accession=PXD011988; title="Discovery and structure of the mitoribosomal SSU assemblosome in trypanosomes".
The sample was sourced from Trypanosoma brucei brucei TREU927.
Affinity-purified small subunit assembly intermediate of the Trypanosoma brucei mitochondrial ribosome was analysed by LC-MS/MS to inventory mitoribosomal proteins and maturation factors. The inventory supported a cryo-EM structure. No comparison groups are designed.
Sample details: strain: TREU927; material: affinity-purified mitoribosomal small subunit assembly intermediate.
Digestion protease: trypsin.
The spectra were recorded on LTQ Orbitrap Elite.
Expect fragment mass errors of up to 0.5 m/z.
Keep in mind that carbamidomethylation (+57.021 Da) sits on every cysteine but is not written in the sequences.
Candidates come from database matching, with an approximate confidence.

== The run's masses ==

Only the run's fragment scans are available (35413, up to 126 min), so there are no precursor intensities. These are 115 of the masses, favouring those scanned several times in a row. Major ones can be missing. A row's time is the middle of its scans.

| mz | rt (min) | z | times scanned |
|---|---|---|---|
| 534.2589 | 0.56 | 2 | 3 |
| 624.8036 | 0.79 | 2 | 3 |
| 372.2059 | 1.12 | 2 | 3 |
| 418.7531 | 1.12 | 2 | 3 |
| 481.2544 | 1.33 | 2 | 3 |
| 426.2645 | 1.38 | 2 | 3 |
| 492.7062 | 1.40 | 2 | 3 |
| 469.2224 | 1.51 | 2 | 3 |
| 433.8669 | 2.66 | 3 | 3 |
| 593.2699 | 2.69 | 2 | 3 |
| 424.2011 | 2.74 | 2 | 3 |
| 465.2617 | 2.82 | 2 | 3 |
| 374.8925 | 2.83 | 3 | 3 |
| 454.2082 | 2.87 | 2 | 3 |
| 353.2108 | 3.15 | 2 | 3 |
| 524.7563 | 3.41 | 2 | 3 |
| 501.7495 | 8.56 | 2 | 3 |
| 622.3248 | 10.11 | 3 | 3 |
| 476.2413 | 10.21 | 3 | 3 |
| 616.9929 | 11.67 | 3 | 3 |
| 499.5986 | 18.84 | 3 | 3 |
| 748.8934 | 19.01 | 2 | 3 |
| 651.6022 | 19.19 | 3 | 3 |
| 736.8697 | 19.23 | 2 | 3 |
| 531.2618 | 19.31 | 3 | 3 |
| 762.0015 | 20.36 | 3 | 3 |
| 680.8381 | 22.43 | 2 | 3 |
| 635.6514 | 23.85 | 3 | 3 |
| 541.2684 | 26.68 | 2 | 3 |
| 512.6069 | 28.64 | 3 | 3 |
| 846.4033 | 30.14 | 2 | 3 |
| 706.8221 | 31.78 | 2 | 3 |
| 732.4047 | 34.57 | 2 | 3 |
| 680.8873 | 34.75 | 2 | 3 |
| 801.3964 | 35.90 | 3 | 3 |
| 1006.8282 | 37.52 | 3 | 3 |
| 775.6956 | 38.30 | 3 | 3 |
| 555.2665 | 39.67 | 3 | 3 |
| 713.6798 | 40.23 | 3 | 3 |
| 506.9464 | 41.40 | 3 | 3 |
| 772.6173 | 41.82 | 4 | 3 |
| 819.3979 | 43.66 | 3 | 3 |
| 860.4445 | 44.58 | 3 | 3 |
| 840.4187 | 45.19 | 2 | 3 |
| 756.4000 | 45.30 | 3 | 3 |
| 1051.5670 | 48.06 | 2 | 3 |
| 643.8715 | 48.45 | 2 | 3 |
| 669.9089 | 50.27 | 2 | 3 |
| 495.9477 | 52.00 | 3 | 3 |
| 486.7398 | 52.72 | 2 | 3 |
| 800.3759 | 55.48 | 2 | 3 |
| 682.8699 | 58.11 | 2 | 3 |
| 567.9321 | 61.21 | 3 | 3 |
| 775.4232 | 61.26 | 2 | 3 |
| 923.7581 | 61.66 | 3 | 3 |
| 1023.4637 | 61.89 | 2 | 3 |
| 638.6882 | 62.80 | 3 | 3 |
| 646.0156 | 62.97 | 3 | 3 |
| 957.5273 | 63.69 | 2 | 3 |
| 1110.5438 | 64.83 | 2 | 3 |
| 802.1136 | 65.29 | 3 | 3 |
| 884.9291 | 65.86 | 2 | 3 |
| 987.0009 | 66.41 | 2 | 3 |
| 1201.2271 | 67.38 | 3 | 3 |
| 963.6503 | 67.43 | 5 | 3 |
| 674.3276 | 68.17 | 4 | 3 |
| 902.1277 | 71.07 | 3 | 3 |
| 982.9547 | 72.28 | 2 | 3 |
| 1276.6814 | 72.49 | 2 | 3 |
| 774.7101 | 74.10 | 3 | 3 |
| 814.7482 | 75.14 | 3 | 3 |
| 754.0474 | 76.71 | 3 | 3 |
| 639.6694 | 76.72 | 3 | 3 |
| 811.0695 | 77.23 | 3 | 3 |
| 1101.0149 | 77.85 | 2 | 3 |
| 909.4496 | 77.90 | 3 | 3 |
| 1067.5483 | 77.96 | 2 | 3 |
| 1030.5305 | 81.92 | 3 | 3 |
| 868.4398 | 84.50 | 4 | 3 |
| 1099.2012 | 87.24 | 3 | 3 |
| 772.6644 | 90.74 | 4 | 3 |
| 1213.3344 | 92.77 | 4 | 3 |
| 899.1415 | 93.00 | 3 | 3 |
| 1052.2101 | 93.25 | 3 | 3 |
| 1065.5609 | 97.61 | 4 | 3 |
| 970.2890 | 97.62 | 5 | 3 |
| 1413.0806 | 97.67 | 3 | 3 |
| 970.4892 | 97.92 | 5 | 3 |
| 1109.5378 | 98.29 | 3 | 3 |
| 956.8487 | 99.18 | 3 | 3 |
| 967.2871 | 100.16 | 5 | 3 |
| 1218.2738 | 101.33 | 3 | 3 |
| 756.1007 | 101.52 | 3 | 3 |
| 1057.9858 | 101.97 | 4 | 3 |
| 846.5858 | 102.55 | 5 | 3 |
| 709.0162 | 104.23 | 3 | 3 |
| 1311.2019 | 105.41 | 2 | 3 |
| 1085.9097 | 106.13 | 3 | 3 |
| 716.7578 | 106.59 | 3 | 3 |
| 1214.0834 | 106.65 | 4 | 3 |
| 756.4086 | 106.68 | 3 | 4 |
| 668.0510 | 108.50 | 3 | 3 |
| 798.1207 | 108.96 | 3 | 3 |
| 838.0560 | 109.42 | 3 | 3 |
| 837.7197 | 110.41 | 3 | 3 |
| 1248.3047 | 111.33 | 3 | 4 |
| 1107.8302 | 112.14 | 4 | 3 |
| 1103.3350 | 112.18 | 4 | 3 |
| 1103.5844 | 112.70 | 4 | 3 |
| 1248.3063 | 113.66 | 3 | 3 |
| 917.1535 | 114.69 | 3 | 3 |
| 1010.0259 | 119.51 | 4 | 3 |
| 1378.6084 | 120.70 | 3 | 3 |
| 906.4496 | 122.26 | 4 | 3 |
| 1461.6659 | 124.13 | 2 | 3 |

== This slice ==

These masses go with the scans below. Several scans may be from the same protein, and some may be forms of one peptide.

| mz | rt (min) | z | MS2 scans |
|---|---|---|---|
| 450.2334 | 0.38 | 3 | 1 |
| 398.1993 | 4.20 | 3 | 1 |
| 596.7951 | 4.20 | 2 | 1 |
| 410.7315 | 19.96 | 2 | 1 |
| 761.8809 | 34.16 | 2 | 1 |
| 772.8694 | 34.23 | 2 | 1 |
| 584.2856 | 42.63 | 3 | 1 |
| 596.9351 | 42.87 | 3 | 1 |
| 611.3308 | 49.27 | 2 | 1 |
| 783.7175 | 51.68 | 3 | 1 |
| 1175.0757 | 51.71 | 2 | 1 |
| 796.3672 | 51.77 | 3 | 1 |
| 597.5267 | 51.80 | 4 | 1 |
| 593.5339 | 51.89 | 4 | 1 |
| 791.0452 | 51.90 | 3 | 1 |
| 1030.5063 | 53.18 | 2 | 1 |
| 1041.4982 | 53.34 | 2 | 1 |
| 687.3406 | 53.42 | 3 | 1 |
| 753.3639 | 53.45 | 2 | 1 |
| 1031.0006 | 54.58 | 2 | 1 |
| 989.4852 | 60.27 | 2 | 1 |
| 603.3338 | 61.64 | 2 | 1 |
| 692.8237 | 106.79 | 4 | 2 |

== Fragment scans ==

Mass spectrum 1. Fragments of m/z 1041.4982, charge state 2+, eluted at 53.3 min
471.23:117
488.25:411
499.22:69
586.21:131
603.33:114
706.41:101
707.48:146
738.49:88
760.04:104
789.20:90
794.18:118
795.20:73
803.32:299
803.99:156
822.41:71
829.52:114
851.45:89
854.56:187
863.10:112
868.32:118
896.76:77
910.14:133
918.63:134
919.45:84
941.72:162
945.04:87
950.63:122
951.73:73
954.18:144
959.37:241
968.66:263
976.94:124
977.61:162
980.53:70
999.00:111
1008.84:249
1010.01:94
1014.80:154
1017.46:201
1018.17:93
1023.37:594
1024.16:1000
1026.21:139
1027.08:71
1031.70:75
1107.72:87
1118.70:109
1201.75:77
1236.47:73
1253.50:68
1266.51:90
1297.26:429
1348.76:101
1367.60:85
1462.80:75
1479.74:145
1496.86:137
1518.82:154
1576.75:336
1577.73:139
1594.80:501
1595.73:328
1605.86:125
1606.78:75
Marked peaks: no ion series assigned
Rank 1: none found

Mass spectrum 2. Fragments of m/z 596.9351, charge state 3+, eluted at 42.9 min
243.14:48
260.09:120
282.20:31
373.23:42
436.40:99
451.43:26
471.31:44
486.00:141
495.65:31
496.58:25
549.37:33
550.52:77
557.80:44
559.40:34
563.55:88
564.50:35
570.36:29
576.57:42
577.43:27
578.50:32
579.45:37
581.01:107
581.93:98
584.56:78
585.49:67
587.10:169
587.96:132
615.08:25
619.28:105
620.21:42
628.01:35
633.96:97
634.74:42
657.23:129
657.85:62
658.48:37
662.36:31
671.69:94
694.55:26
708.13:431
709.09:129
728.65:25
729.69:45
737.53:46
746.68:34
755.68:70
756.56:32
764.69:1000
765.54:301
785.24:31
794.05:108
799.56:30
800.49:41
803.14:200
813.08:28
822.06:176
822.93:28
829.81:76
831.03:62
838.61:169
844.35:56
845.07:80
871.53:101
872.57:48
Marked peaks:
803.14  y12^2
838.61  y13^2
764.69  b12^2
822.06  b13^2
794.05  y12-H2O^2
Rank 1: IAAQHWYTEELFDK with a calcium ion in place of two protons (+37.947 Da) (unlocalised)
Estimated confidence: very likely, 90%
From: Uncharacterized protein (Tb08.26N11.330, Q581Z4)

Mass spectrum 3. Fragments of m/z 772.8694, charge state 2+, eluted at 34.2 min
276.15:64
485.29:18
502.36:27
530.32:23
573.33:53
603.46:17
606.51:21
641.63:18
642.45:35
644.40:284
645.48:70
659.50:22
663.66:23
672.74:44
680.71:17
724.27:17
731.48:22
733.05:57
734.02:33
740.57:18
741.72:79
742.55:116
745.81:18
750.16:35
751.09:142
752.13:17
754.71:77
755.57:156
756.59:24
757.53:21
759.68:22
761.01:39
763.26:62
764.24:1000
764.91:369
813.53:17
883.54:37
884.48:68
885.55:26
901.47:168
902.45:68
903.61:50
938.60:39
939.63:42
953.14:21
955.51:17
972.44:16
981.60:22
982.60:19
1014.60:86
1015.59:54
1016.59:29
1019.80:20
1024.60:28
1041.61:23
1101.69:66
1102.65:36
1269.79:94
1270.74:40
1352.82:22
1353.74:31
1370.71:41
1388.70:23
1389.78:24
Marked peaks:
502.36  y4
573.33  y5
644.40  y6
1041.61  y9
659.50  y11^2
901.47  b7
972.44  b8
1370.71  b12
485.29  y4-NH3
883.54  b7-H2O
884.48  b7-NH3
955.51  b8-NH3
1353.74  b12-NH3
764.24  prec-H2O^2
645.48  y6 isotope
885.55  b7-NH3 isotope
902.45  b7 isotope
Rank 1: QVYLPYDAAPTER and a sodium ion in place of a proton (+21.982 Da), position not fixed by the fragments
Estimated confidence: very likely, 90%
From: Uncharacterized protein (Tb08.26N11.330, Q581Z4)

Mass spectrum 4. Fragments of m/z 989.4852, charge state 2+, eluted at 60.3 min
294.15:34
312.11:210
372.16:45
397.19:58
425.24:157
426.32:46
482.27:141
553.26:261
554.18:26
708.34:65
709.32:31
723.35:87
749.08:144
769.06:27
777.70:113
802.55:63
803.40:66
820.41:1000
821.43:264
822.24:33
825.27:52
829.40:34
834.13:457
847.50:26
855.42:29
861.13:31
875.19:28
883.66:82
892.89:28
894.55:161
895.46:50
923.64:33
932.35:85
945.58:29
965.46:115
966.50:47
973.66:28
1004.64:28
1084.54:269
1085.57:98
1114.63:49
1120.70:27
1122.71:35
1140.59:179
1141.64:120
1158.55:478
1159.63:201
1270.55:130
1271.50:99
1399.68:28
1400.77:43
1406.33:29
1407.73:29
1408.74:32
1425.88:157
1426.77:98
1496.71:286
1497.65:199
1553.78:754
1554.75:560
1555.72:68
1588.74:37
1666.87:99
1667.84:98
Marked peaks:
553.26  y4
723.35  y6
820.41  y7
1084.54  y9
1270.55  y10
1399.68  y11
1496.71  y12
749.08  y12^2
1553.78  y13
777.70  y13^2
1666.87  y14
834.13  y14^2
883.66  y15^2
932.35  y16^2
312.11  b3
425.24  b4
482.27  b5
708.34  b7
894.55  b8
1158.55  b10
1425.88  b13
1588.74  b14
372.16  y3-H2O
802.55  y7-H2O
803.40  y7-NH3
965.46  y8-H2O
294.15  b3-H2O
1140.59  b10-H2O
1407.73  b13-H2O
397.19  a4
426.32  b4 isotope
554.18  y4 isotope
709.32  b7 isotope
821.43  y7 isotope
895.46  b8 isotope
1085.57  y9 isotope
1141.64  b10-H2O isotope
1159.63  b10 isotope
1271.50  y10 isotope
1426.77  b13 isotope
1497.65  y12 isotope
1554.75  y13 isotope
1667.84  y14 isotope
Rank 1: DPVIGPEWTYPGIYENK
Estimated confidence: near certain, 99%
From: Uncharacterized protein (Tb08.26N11.330, Q581Z4)

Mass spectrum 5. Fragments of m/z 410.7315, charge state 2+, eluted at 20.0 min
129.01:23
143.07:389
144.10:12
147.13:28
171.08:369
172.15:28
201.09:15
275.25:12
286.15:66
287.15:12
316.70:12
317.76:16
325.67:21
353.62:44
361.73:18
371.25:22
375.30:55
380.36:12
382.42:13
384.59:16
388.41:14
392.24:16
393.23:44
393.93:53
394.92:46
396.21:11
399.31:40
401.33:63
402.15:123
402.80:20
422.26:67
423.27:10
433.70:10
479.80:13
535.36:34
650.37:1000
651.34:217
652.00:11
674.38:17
Marked peaks:
147.13  y1
422.26  y3
535.36  y4
650.37  y5
325.67  y5^2
375.30  y6^2
171.08  b2
286.15  b3
399.31  b4
143.07  a2
371.25  a4
423.27  y3 isotope
651.34  y5 isotope
Rank 1: AVDLFQK
Estimated confidence: near certain, 99%
From: Uncharacterized protein (Tb08.26N11.330, Q581Z4)

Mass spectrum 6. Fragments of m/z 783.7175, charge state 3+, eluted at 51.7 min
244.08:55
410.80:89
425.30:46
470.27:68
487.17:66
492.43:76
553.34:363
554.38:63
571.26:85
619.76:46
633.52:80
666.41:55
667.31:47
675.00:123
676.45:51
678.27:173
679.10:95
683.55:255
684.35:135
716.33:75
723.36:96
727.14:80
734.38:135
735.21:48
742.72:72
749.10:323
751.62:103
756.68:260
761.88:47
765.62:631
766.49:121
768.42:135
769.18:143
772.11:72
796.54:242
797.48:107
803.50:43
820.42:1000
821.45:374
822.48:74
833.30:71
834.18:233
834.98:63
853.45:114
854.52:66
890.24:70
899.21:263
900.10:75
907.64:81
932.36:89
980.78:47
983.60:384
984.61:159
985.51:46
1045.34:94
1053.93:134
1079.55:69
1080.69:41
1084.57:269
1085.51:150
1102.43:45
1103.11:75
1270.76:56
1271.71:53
Compared with scan 4, the neutral mass is about 371.17 Da heavier. Recurring here: that scan's y4, y6, y7, y9, y10, y12^2, y14^2 and y16^2. Moved by the same mass: that scan's b3 to 683.55 (b6 here), b4 to 796.54 (b7 here), b5 to 853.45 (b8 here), b7 to 1079.55 (b10 here).
Marked peaks:
553.34  y4
723.36  y6
820.42  y7
410.80  y7^2
983.60  y8
492.43  y8^2
1084.57  y9
1270.76  y10
749.10  y12^2
834.18  y14^2
932.36  y16^2
1053.93  y18^2
487.17  b4
683.55  b6
796.54  b7
853.45  b8
1079.55  b10
633.52  b11^2
765.62  b13^2
899.21  b16^2
1045.34  b18^2
803.50  y7-NH3
470.27  b4-NH3
675.00  b12-H2O^2
756.68  b13-H2O^2
768.42  y13-H2O^2 or a7
554.38  y4 isotope
684.35  b6 isotope
797.48  b7 isotope
821.45  y7 isotope
854.52  b8 isotope
984.61  y8 isotope
1080.69  b10 isotope
1085.51  y9 isotope
1271.71  y10 isotope
Rank 1: DQKDPVIGPEWTYPGIYENK
Estimated confidence: near certain, 99%
From: Uncharacterized protein (Tb08.26N11.330, Q581Z4)

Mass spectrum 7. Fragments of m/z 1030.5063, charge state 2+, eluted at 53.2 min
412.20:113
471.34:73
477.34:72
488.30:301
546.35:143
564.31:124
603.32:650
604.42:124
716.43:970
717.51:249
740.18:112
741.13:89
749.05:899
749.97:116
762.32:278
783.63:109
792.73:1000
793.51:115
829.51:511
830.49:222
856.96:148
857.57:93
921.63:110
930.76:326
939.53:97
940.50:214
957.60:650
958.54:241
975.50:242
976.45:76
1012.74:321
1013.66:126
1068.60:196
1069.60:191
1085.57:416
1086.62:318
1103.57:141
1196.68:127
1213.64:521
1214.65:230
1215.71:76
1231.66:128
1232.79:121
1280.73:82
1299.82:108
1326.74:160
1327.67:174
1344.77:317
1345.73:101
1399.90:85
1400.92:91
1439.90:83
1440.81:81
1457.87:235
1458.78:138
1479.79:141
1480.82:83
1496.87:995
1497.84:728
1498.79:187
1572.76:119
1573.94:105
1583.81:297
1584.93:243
Marked peaks:
488.30  y4
603.32  y5
716.43  y6
829.51  y7
957.60  y8
1085.57  y9
1213.64  y10
1399.90  y11
1496.87  y12
749.05  y12^2
1583.81  y13
792.73  y13^2
856.96  y14^2
930.76  y15^2
477.34  b4
564.31  b5
975.50  b8
1103.57  b9
1231.66  b10
1344.77  b11
1457.87  b12
1572.76  b13
471.34  y4-NH3
939.53  y8-H2O
940.50  y8-NH3
1068.60  y9-NH3
1196.68  y10-NH3
1479.79  y12-NH3
783.63  y13-H2O^2
921.63  y15-H2O^2
546.35  b5-H2O
1326.74  b11-H2O
1327.67  b11-NH3
604.42  y5 isotope
717.51  y6 isotope
830.49  y7 isotope
958.54  y8 isotope
976.45  b8 isotope
1086.62  y9 isotope
1214.65  y10 isotope
1232.79  b10 isotope
1345.73  b11 isotope
1400.92  y11 isotope
1458.78  b12 isotope
1480.82  y12-NH3 isotope
1497.84  y12 isotope
1573.94  b13 isotope
1584.93  y13 isotope
Rank 1: EAFESPWQQQILDNQVK
Estimated confidence: near certain, 99%
From: Uncharacterized protein (Tb08.26N11.330, Q581Z4)

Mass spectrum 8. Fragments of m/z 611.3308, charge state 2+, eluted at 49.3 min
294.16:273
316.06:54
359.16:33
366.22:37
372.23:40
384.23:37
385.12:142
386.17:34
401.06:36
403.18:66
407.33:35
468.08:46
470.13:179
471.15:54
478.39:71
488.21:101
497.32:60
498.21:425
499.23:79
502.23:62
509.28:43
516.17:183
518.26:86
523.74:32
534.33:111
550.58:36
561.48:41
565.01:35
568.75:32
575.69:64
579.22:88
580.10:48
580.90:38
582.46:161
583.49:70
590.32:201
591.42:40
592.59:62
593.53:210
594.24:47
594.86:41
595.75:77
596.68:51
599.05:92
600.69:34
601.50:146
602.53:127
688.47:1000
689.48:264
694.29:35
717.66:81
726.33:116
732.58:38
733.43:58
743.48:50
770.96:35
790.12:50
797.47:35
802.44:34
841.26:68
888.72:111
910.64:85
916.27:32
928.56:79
Marked peaks:
294.16  y2
407.33  y3
478.39  y4
688.47  y6
888.72  y8
534.33  b5
928.56  b9
403.18  b4-H2O
726.33  b7-H2O
797.47  b8-H2O
910.64  b9-H2O
689.48  y6 isotope
Rank 1: EGM[Oxidation]SLPIAIFK
Estimated confidence: near certain, 99%
From: Uncharacterized protein (Tb08.26N11.330, Q581Z4)

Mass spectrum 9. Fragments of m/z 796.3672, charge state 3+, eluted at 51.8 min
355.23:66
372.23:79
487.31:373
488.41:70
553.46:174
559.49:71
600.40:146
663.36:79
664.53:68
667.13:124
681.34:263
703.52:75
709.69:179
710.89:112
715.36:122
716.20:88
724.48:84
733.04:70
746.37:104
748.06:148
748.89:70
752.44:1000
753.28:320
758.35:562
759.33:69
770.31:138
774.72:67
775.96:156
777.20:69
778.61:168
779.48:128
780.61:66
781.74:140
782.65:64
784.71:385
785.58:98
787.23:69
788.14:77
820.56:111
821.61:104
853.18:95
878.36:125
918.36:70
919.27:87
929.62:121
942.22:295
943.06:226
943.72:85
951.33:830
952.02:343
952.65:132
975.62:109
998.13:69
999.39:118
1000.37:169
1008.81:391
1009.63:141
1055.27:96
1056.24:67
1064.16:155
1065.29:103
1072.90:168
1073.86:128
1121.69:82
Marked peaks: no ion series assigned
Rank 1: no confident match

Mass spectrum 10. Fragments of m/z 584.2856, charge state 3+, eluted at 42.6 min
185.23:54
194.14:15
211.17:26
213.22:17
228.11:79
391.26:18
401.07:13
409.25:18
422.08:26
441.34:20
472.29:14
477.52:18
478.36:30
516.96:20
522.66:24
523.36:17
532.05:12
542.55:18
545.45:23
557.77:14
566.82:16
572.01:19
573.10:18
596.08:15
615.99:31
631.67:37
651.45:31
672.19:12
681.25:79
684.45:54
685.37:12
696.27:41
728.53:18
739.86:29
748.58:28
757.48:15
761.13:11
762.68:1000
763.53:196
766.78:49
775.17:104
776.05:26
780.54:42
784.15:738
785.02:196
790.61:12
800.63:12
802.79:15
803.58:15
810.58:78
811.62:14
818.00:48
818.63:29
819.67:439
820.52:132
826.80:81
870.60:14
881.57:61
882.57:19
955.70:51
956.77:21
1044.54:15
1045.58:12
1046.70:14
Marked peaks:
651.45  y5
780.54  y6
881.57  y7
441.34  y7^2
684.45  y10^2
748.58  y11^2
784.15  y12^2
819.67  y13^2
185.23  b2
775.17  y12-H2O^2
810.58  y13-H2O^2
882.57  y7 isotope
Rank 1: IAAQHWYTEELFDK
Estimated confidence: near certain, 99%
From: Uncharacterized protein (Tb08.26N11.330, Q581Z4)

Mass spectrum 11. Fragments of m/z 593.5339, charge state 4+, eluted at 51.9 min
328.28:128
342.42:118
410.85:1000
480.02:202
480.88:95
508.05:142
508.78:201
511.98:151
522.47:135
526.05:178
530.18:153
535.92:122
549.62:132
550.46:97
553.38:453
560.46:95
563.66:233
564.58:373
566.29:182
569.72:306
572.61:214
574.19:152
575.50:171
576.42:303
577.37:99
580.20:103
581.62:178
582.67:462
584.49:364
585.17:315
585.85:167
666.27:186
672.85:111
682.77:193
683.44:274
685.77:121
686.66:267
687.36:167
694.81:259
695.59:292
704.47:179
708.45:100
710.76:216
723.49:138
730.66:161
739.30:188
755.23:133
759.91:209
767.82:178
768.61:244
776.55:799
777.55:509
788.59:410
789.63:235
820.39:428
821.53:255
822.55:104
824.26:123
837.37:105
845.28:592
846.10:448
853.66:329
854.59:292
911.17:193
Marked peaks:
553.38  y4
723.49  y6
820.39  y7
410.85  y7^2
759.91  y12^2
788.59  y13^2
845.28  y14^2
584.49  b5
683.44  b6
342.42  b6^2
776.55  b13^2
666.27  y5 or b6-NH3
853.66  b15^2 or b8
821.53  y7 isotope
Rank 1: DQKDPVIGPEWTYPGIYENK + a sodium ion in place of a proton (+21.982 Da) (site open)
Estimated confidence: toss-up, 40%
From: Uncharacterized protein (Tb08.26N11.330, Q581Z4), if the peptide is right

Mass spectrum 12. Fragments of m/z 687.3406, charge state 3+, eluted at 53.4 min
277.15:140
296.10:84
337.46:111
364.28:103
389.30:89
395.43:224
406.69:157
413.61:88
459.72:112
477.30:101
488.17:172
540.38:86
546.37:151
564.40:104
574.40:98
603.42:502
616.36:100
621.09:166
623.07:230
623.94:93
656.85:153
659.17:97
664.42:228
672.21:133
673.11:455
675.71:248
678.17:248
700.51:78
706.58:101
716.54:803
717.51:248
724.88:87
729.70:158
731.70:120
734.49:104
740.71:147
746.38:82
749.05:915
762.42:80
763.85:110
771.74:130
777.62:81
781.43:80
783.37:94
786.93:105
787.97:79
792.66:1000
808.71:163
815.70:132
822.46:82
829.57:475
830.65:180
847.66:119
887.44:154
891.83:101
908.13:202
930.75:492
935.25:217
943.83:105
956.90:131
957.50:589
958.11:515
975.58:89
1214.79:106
Same neutral mass as scan 7, at another charge and at about the same time. Shared peaks include scan 7's b5, b8, y5, y6, y7, y12^2, y13^2 and y15^2.
Marked peaks:
603.42  y5
716.54  y6
829.57  y7
700.51  y11^2
749.05  y12^2
792.66  y13^2
930.75  y15^2
477.30  b4
564.40  b5
975.58  b8
616.36  b10^2
673.11  b11^2
729.70  b12^2
786.93  b13^2
908.13  b15^2
546.37  b5-H2O
488.17  y4 or b8^2
957.50  b16^2 or y8
717.51  y6 isotope
830.65  y7 isotope
Rank 1: EAFESPWQQQILDNQVK
Estimated confidence: near certain, 99%
From: Uncharacterized protein (Tb08.26N11.330, Q581Z4)

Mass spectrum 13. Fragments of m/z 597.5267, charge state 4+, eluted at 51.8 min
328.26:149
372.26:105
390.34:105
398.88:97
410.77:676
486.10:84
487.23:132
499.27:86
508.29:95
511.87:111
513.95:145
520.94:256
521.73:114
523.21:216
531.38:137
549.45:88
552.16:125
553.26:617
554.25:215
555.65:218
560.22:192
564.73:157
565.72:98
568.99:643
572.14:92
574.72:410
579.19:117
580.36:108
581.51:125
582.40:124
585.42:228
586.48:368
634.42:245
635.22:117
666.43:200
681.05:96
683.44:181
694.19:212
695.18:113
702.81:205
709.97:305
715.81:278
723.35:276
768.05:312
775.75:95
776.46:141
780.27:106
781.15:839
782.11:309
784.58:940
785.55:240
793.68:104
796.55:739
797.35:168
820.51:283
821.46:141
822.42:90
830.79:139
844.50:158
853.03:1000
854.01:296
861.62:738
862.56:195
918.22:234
Against scan 6, this peptide measures about 37.95 Da heavier. Shared peaks include scan 6's b4, b6, y4, y6, y7 and y7^2. Moved by the same mass, divided by the ion's charge: scan 6's b13^2 to 784.58, b16^2 to 918.22, y12^2 to 768.05, y14^2 to 853.03.
Marked peaks:
390.34  y3
553.26  y4
666.43  y5
723.35  y6
820.51  y7
410.77  y7^2
768.05  y12^2
853.03  y14^2
487.23  b4
683.44  b6
398.88  b7^2
702.81  b12^2
784.58  b13^2
861.62  b15^2
918.22  b16^2
372.26  b3 or y3-H2O
796.55  y13^2 or b7
554.25  y4 isotope
821.46  y7 isotope
Rank 1: DQKDPVIGPEWTYPGIYENK and a calcium ion in place of two protons (+37.947 Da), position not fixed by the fragments
Estimated confidence: very likely, 90%
From: Uncharacterized protein (Tb08.26N11.330, Q581Z4)

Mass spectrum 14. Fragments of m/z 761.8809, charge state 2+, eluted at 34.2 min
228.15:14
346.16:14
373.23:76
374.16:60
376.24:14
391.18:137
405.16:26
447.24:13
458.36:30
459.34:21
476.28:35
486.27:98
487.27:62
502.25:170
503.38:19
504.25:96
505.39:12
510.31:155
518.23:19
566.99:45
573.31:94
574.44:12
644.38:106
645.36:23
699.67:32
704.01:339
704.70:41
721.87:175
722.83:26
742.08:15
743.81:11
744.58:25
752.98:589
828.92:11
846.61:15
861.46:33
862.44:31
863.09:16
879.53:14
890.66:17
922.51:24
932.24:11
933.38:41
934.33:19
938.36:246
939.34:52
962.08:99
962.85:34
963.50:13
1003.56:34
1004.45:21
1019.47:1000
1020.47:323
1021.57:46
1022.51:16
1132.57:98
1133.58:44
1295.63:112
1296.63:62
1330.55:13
Against scan 3, this peptide measures about 21.98 Da lighter. The peaks in common include scan 3's y4, y5 and y6. Shifted by that mass: that scan's y9 to 1019.47.
Marked peaks:
405.16  y3
502.25  y4
573.31  y5
644.38  y6
1019.47  y9
510.31  y9^2
1132.57  y10
566.99  y10^2
1295.63  y11
228.15  b2
391.18  b3
504.25  b4
373.23  b3-H2O
486.27  b4-H2O
861.46  b7-H2O
933.38  b8-NH3
1003.56  b9-H2O
476.28  a4
752.98  prec-H2O^2
503.38  y4 isotope
505.39  b4 isotope
574.44  y5 isotope
645.36  y6 isotope
934.33  b8-NH3 isotope
1020.47  y9 isotope
1133.58  y10 isotope
1296.63  y11 isotope
Rank 1: QVYLPYDAAPTER
Estimated confidence: near certain, 99%
From: Uncharacterized protein (Tb08.26N11.330, Q581Z4)

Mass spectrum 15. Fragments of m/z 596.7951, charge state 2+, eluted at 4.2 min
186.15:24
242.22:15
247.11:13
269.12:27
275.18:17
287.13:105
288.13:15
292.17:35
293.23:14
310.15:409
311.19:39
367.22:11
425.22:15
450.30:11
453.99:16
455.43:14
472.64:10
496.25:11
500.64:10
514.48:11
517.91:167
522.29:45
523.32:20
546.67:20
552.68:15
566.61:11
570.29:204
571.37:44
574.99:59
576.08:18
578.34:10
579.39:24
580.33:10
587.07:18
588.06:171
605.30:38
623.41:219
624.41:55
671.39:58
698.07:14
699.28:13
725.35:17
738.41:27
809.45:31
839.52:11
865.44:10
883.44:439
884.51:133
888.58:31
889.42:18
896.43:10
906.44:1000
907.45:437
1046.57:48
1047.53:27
Marked peaks:
310.15  y2
522.29  y4
623.41  y5
738.41  y6
809.45  y7
906.44  y8
517.91  y9^2
287.13  b3
570.29  b6
671.39  b7
883.44  b9
1046.57  b10
292.17  y2-H2O
605.30  y5-H2O
888.58  y8-H2O
269.12  b3-H2O
588.06  prec-H2O^2
523.32  y4 isotope
571.37  b6 isotope
624.41  y5 isotope
884.51  b9 isotope
907.45  y8 isotope
1047.53  b10 isotope
Rank 1: TGKPADTPDYK
Estimated confidence: near certain, 99%
From: Uncharacterized protein (Tb08.26N11.330, Q581Z4)

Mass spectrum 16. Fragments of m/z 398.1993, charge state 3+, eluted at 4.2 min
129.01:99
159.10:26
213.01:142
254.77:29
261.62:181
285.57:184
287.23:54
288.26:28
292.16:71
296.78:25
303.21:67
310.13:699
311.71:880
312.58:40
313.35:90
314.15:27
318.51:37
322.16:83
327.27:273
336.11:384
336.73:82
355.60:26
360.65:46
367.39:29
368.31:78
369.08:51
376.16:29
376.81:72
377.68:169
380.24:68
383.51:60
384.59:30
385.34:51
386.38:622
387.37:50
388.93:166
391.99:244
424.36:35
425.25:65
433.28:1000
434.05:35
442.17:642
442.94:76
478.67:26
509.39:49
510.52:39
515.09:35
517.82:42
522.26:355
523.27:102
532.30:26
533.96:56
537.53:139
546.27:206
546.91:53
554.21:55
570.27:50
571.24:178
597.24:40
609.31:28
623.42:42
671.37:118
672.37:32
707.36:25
The same neutral mass as scan 15, in a different charge state and at about the same time. Recurring here: that scan's b3, b6, b7, y2, y4, y5 and y9^2.
Marked peaks:
310.13  y2
425.25  y3
213.01  y3^2
522.26  y4
261.62  y4^2
623.42  y5
517.82  y9^2
546.27  y10^2
159.10  b2
287.23  b3
570.27  b6
285.57  b6^2
671.37  b7
336.11  b7^2
442.17  b9^2
129.01  y1-H2O
327.27  b7-H2O^2
433.28  b9-H2O^2
523.27  y4 isotope
672.37  b7 isotope
Rank 1: TGKPADTPDYK
Estimated confidence: near certain, 99%
From: Uncharacterized protein (Tb08.26N11.330, Q581Z4)

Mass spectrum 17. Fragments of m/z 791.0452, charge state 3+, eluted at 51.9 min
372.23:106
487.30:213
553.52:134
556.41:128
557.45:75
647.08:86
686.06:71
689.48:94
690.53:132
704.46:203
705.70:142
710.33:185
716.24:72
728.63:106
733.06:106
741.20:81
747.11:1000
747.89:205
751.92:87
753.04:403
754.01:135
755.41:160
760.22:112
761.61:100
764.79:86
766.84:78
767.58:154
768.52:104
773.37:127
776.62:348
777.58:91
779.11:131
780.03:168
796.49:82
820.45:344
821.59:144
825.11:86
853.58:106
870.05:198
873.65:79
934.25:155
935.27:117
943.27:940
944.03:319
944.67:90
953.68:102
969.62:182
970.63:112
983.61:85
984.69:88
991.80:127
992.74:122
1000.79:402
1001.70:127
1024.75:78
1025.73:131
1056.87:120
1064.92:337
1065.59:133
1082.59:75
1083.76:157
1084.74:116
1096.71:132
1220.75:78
Against scan 6, the neutral mass is about 21.98 Da heavier. Shared peaks include that scan's b4, b7, y4, y7 and y8. Moved by the same mass, divided by the ion's charge: scan 6's b13^2 to 776.62, y12^2 to 760.22, y16^2 to 943.27, y18^2 to 1064.92.
Marked peaks:
553.52  y4
820.45  y7
983.61  y8
760.22  y12^2
943.27  y16^2
1000.79  y17^2
1064.92  y18^2
710.33  y18^3
753.04  y19^3
372.23  b3
487.30  b4
796.49  b7
776.62  b13^2
825.11  b14^2
686.06  b12-H2O^2
767.58  b13-H2O^2
853.58  b8 or b15^2
991.80  b17^2 or y17-H2O^2
821.59  y7 isotope
Rank 1: DQKDPVIGPEWTYPGIYENK plus a sodium ion in place of a proton (+21.982 Da), site not determined
Estimated confidence: very likely, 90%
From: Uncharacterized protein (Tb08.26N11.330, Q581Z4)

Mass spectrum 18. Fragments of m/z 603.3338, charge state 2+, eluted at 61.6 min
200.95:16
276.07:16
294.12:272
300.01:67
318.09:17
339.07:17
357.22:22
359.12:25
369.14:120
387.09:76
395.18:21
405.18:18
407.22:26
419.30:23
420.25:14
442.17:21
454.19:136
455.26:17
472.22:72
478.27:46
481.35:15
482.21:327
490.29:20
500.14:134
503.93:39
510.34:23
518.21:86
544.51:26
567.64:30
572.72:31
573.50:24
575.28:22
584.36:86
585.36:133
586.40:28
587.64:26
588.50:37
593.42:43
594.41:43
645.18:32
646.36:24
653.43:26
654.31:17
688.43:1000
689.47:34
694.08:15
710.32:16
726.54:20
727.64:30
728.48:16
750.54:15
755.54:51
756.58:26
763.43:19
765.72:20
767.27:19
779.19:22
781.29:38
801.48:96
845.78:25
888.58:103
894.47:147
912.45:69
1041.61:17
Compared with scan 8, this peptide measures about 15.99 Da lighter. Shared peaks include scan 8's y2, y3, y4, y6 and y8. Shifted by that mass: scan 8's b5 to 518.21, b9 to 912.45.
Marked peaks:
294.12  y2
407.22  y3
478.27  y4
688.43  y6
801.48  y7
888.58  y8
510.34  y9^2
318.09  b3
518.21  b5
912.45  b9
300.01  b3-H2O
387.09  b4-H2O
500.14  b5-H2O
710.32  b7-H2O
781.29  b8-H2O
894.47  b9-H2O
594.41  prec-H2O^2
689.47  y6 isotope
Rank 1: EGMSLPIAIFK
Estimated confidence: near certain, 99%
From: Uncharacterized protein (Tb08.26N11.330, Q581Z4)

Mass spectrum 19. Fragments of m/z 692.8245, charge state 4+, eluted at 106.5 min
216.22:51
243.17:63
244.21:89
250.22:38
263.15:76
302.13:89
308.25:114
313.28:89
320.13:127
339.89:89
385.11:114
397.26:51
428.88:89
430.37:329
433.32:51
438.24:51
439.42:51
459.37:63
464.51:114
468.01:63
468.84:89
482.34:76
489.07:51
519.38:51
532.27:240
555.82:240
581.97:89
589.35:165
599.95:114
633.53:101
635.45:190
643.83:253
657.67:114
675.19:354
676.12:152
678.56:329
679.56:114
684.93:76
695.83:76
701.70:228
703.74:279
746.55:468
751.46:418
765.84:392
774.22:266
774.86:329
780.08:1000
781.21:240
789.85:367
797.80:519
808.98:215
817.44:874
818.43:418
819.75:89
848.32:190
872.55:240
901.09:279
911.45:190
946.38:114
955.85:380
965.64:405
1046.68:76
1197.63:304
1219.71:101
Marked peaks: no ion series assigned
Rank 1: no confident match

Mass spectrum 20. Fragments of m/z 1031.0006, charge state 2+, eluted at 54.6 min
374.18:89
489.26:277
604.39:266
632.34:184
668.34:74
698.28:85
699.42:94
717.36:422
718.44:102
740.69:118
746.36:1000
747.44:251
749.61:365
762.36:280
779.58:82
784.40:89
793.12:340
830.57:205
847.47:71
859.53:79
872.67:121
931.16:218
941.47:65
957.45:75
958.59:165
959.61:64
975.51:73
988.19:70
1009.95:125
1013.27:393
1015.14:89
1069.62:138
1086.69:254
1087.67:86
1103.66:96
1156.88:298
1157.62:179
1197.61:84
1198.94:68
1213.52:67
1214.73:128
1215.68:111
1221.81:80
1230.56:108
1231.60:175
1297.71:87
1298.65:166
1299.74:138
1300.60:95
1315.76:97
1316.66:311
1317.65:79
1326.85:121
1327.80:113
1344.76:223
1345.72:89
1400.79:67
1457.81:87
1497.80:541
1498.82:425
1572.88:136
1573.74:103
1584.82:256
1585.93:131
Relative to scan 12, the neutral mass is about 0.99 Da heavier. Shared peaks include that scan's b8, y13^2 and y15^2.
Marked peaks:
374.18  y3
489.26  y4
604.39  y5
717.36  y6
830.57  y7
958.59  y8
1086.69  y9
1214.73  y10
1400.79  y11
1497.80  y12
749.61  y12^2
1584.82  y13
793.12  y13^2
931.16  y15^2
847.47  b7
975.51  b8
1103.66  b9
1231.60  b10
1344.76  b11
1457.81  b12
1572.88  b13
699.42  y6-H2O
941.47  y8-NH3
1069.62  y9-NH3
957.45  b8-H2O
1213.52  b10-H2O
1316.66  a11
718.44  y6 isotope
959.61  y8 isotope
1087.67  y9 isotope
1215.68  y10 isotope
1345.72  b11 isotope
1498.82  y12 isotope
1573.74  b13 isotope
1585.93  y13 isotope
Rank 1: EAFESPWQQQILDN[Deamidated]QVK
Estimated confidence: very likely, 90%
Could also be: EAFESPWQQQILDNQ[Deamidated]VK (long shot, 10%)
Positional isomers that this scan does not fully resolve.
From: Uncharacterized protein (Tb08.26N11.330, Q581Z4)

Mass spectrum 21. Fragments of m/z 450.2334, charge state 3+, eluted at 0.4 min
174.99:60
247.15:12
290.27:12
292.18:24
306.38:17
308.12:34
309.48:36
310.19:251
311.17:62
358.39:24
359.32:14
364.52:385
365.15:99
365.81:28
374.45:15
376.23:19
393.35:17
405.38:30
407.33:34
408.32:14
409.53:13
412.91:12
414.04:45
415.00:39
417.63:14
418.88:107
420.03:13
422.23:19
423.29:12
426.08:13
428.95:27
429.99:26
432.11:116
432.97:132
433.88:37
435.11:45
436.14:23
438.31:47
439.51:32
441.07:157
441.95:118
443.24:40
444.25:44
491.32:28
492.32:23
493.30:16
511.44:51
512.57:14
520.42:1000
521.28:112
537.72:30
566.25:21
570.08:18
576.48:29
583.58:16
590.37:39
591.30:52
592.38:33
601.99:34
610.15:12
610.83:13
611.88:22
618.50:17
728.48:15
Marked peaks:
310.19  y2
364.52  y10^3
443.24  b4
520.42  b10^2
601.99  b11^2
292.18  y2-H2O
Rank 1: RTGKPADTPDYK
Estimated confidence: long shot, 25%
From: Uncharacterized protein (Tb08.26N11.330, Q581Z4), if the peptide is right

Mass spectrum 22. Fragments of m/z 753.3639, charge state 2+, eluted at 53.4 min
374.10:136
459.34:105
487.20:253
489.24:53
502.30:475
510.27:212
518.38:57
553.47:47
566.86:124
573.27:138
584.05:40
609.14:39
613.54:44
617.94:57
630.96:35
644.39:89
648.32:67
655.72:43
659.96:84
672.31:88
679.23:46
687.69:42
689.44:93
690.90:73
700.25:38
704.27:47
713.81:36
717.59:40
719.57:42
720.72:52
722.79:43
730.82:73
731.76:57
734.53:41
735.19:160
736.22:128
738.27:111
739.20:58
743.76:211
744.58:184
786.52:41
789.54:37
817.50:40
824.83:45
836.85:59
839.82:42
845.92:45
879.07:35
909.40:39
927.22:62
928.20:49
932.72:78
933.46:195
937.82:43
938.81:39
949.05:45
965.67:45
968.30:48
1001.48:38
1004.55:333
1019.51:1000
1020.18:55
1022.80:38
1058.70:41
Relative to scan 14, this peptide measures about 17.03 Da lighter. Shared peaks include that scan's y4, y5, y6, y9, y9^2 and y10^2. Moved by the same mass: scan 14's b3 to 374.10, b4 to 487.20.
Marked peaks:
502.30  y4
573.27  y5
644.39  y6
1019.51  y9
510.27  y9^2
566.86  y10^2
374.10  b3
487.20  b4
933.46  b8
1004.55  b9
1001.48  y9-H2O
459.34  a4
Rank 1: [Gln->pyro-Glu]-QVYLPYDAAPTER
Estimated confidence: near certain, 98%
From: Uncharacterized protein (Tb08.26N11.330, Q581Z4)

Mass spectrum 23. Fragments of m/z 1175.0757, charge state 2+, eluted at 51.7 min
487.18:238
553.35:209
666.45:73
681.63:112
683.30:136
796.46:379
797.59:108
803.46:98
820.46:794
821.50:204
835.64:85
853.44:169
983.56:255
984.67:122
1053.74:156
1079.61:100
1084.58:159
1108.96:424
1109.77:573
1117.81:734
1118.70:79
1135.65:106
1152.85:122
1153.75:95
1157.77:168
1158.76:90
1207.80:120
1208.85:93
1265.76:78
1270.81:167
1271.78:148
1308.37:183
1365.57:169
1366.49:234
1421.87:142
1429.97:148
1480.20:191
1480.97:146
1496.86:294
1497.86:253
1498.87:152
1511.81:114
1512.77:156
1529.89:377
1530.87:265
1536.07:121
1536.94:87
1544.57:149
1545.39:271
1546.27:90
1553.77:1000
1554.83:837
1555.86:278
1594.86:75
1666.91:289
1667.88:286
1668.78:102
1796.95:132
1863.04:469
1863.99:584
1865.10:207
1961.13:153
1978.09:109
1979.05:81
Same neutral mass as scan 6, at another charge and at about the same time. The peaks in common include scan 6's b8, b10, y4, y7, y8, y9, y10 and y18^2.
Marked peaks:
553.35  y4
820.46  y7
983.56  y8
1084.58  y9
1270.81  y10
1496.86  y12
1553.77  y13
1666.91  y14
1863.04  y16
1978.09  y17
1053.74  y18^2
1117.81  y19^2
487.18  b4
683.30  b6
796.46  b7
853.44  b8
1079.61  b10
1265.76  b11
1529.89  b13
1796.95  b16
803.46  y7-NH3
835.64  b8-H2O
1511.81  b13-H2O
1512.77  b13-NH3
797.59  b7 isotope
821.50  y7 isotope
984.67  y8 isotope
1271.78  y10 isotope
1497.86  y12 isotope
1530.87  b13 isotope
1554.83  y13 isotope
1667.88  y14 isotope
1863.99  y16 isotope
1979.05  y17 isotope
Rank 1: DQKDPVIGPEWTYPGIYENK
Estimated confidence: near certain, 99%
From: Uncharacterized protein (Tb08.26N11.330, Q581Z4)

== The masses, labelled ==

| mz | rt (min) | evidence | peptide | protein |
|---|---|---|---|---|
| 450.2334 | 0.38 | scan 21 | RTGKPADTPDYK (only a guess) | Tb08.26N11.330, if the peptide is right |
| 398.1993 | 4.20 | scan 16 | TGKPADTPDYK | Tb08.26N11.330 |
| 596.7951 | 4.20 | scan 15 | TGKPADTPDYK | Tb08.26N11.330 |
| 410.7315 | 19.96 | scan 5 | AVDLFQK | Tb08.26N11.330 |
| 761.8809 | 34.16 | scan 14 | QVYLPYDAAPTER | Tb08.26N11.330 |
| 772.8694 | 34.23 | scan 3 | QVYLPYDAAPTER with a sodium ion in place of a proton (+21.982 Da); the site is not settled | Tb08.26N11.330 |
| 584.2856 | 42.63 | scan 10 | IAAQHWYTEELFDK | Tb08.26N11.330 |
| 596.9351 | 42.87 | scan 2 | IAAQHWYTEELFDK, carrying a calcium ion in place of two protons (+37.947 Da) at an undetermined site | Tb08.26N11.330 |
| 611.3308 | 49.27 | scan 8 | EGM[Oxidation]SLPIAIFK | Tb08.26N11.330 |
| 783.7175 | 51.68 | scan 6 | DQKDPVIGPEWTYPGIYENK | Tb08.26N11.330 |
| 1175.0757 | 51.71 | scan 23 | DQKDPVIGPEWTYPGIYENK | Tb08.26N11.330 |
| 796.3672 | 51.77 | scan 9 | unlabelled | - |
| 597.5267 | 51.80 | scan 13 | DQKDPVIGPEWTYPGIYENK + a calcium ion in place of two protons (+37.947 Da) (site open) | Tb08.26N11.330 |
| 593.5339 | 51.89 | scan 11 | DQKDPVIGPEWTYPGIYENK and a sodium ion in place of a proton (+21.982 Da), position not fixed by the fragments (only a guess) | Tb08.26N11.330, if the peptide is right |
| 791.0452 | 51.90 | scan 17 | DQKDPVIGPEWTYPGIYENK plus a sodium ion in place of a proton (+21.982 Da), site not determined | Tb08.26N11.330 |
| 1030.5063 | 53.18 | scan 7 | EAFESPWQQQILDNQVK | Tb08.26N11.330 |
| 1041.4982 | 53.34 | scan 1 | unlabelled | - |
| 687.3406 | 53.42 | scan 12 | EAFESPWQQQILDNQVK | Tb08.26N11.330 |
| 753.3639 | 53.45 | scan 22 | [Gln->pyro-Glu]-QVYLPYDAAPTER | Tb08.26N11.330 |
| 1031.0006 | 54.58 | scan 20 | EAFESPWQQQILDN[Deamidated]QVK (site uncertain) | Tb08.26N11.330 |
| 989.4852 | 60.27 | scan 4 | DPVIGPEWTYPGIYENK | Tb08.26N11.330 |
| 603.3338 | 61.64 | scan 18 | EGMSLPIAIFK | Tb08.26N11.330 |
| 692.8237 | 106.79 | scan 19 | unlabelled | - |

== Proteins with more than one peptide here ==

- Scans 2, 3, 4, 5, 6, 7, 8, 10, 12, 13, 14, 15, 16, 17, 18, 20, 22 and 23: 8 peptides of Uncharacterized protein (Tb08.26N11.330, Q581Z4). These scans cover residues 20-43, 81-125, 129-145 and 162-168 of its 190 residues. Scans 11 and 21 may belong here too.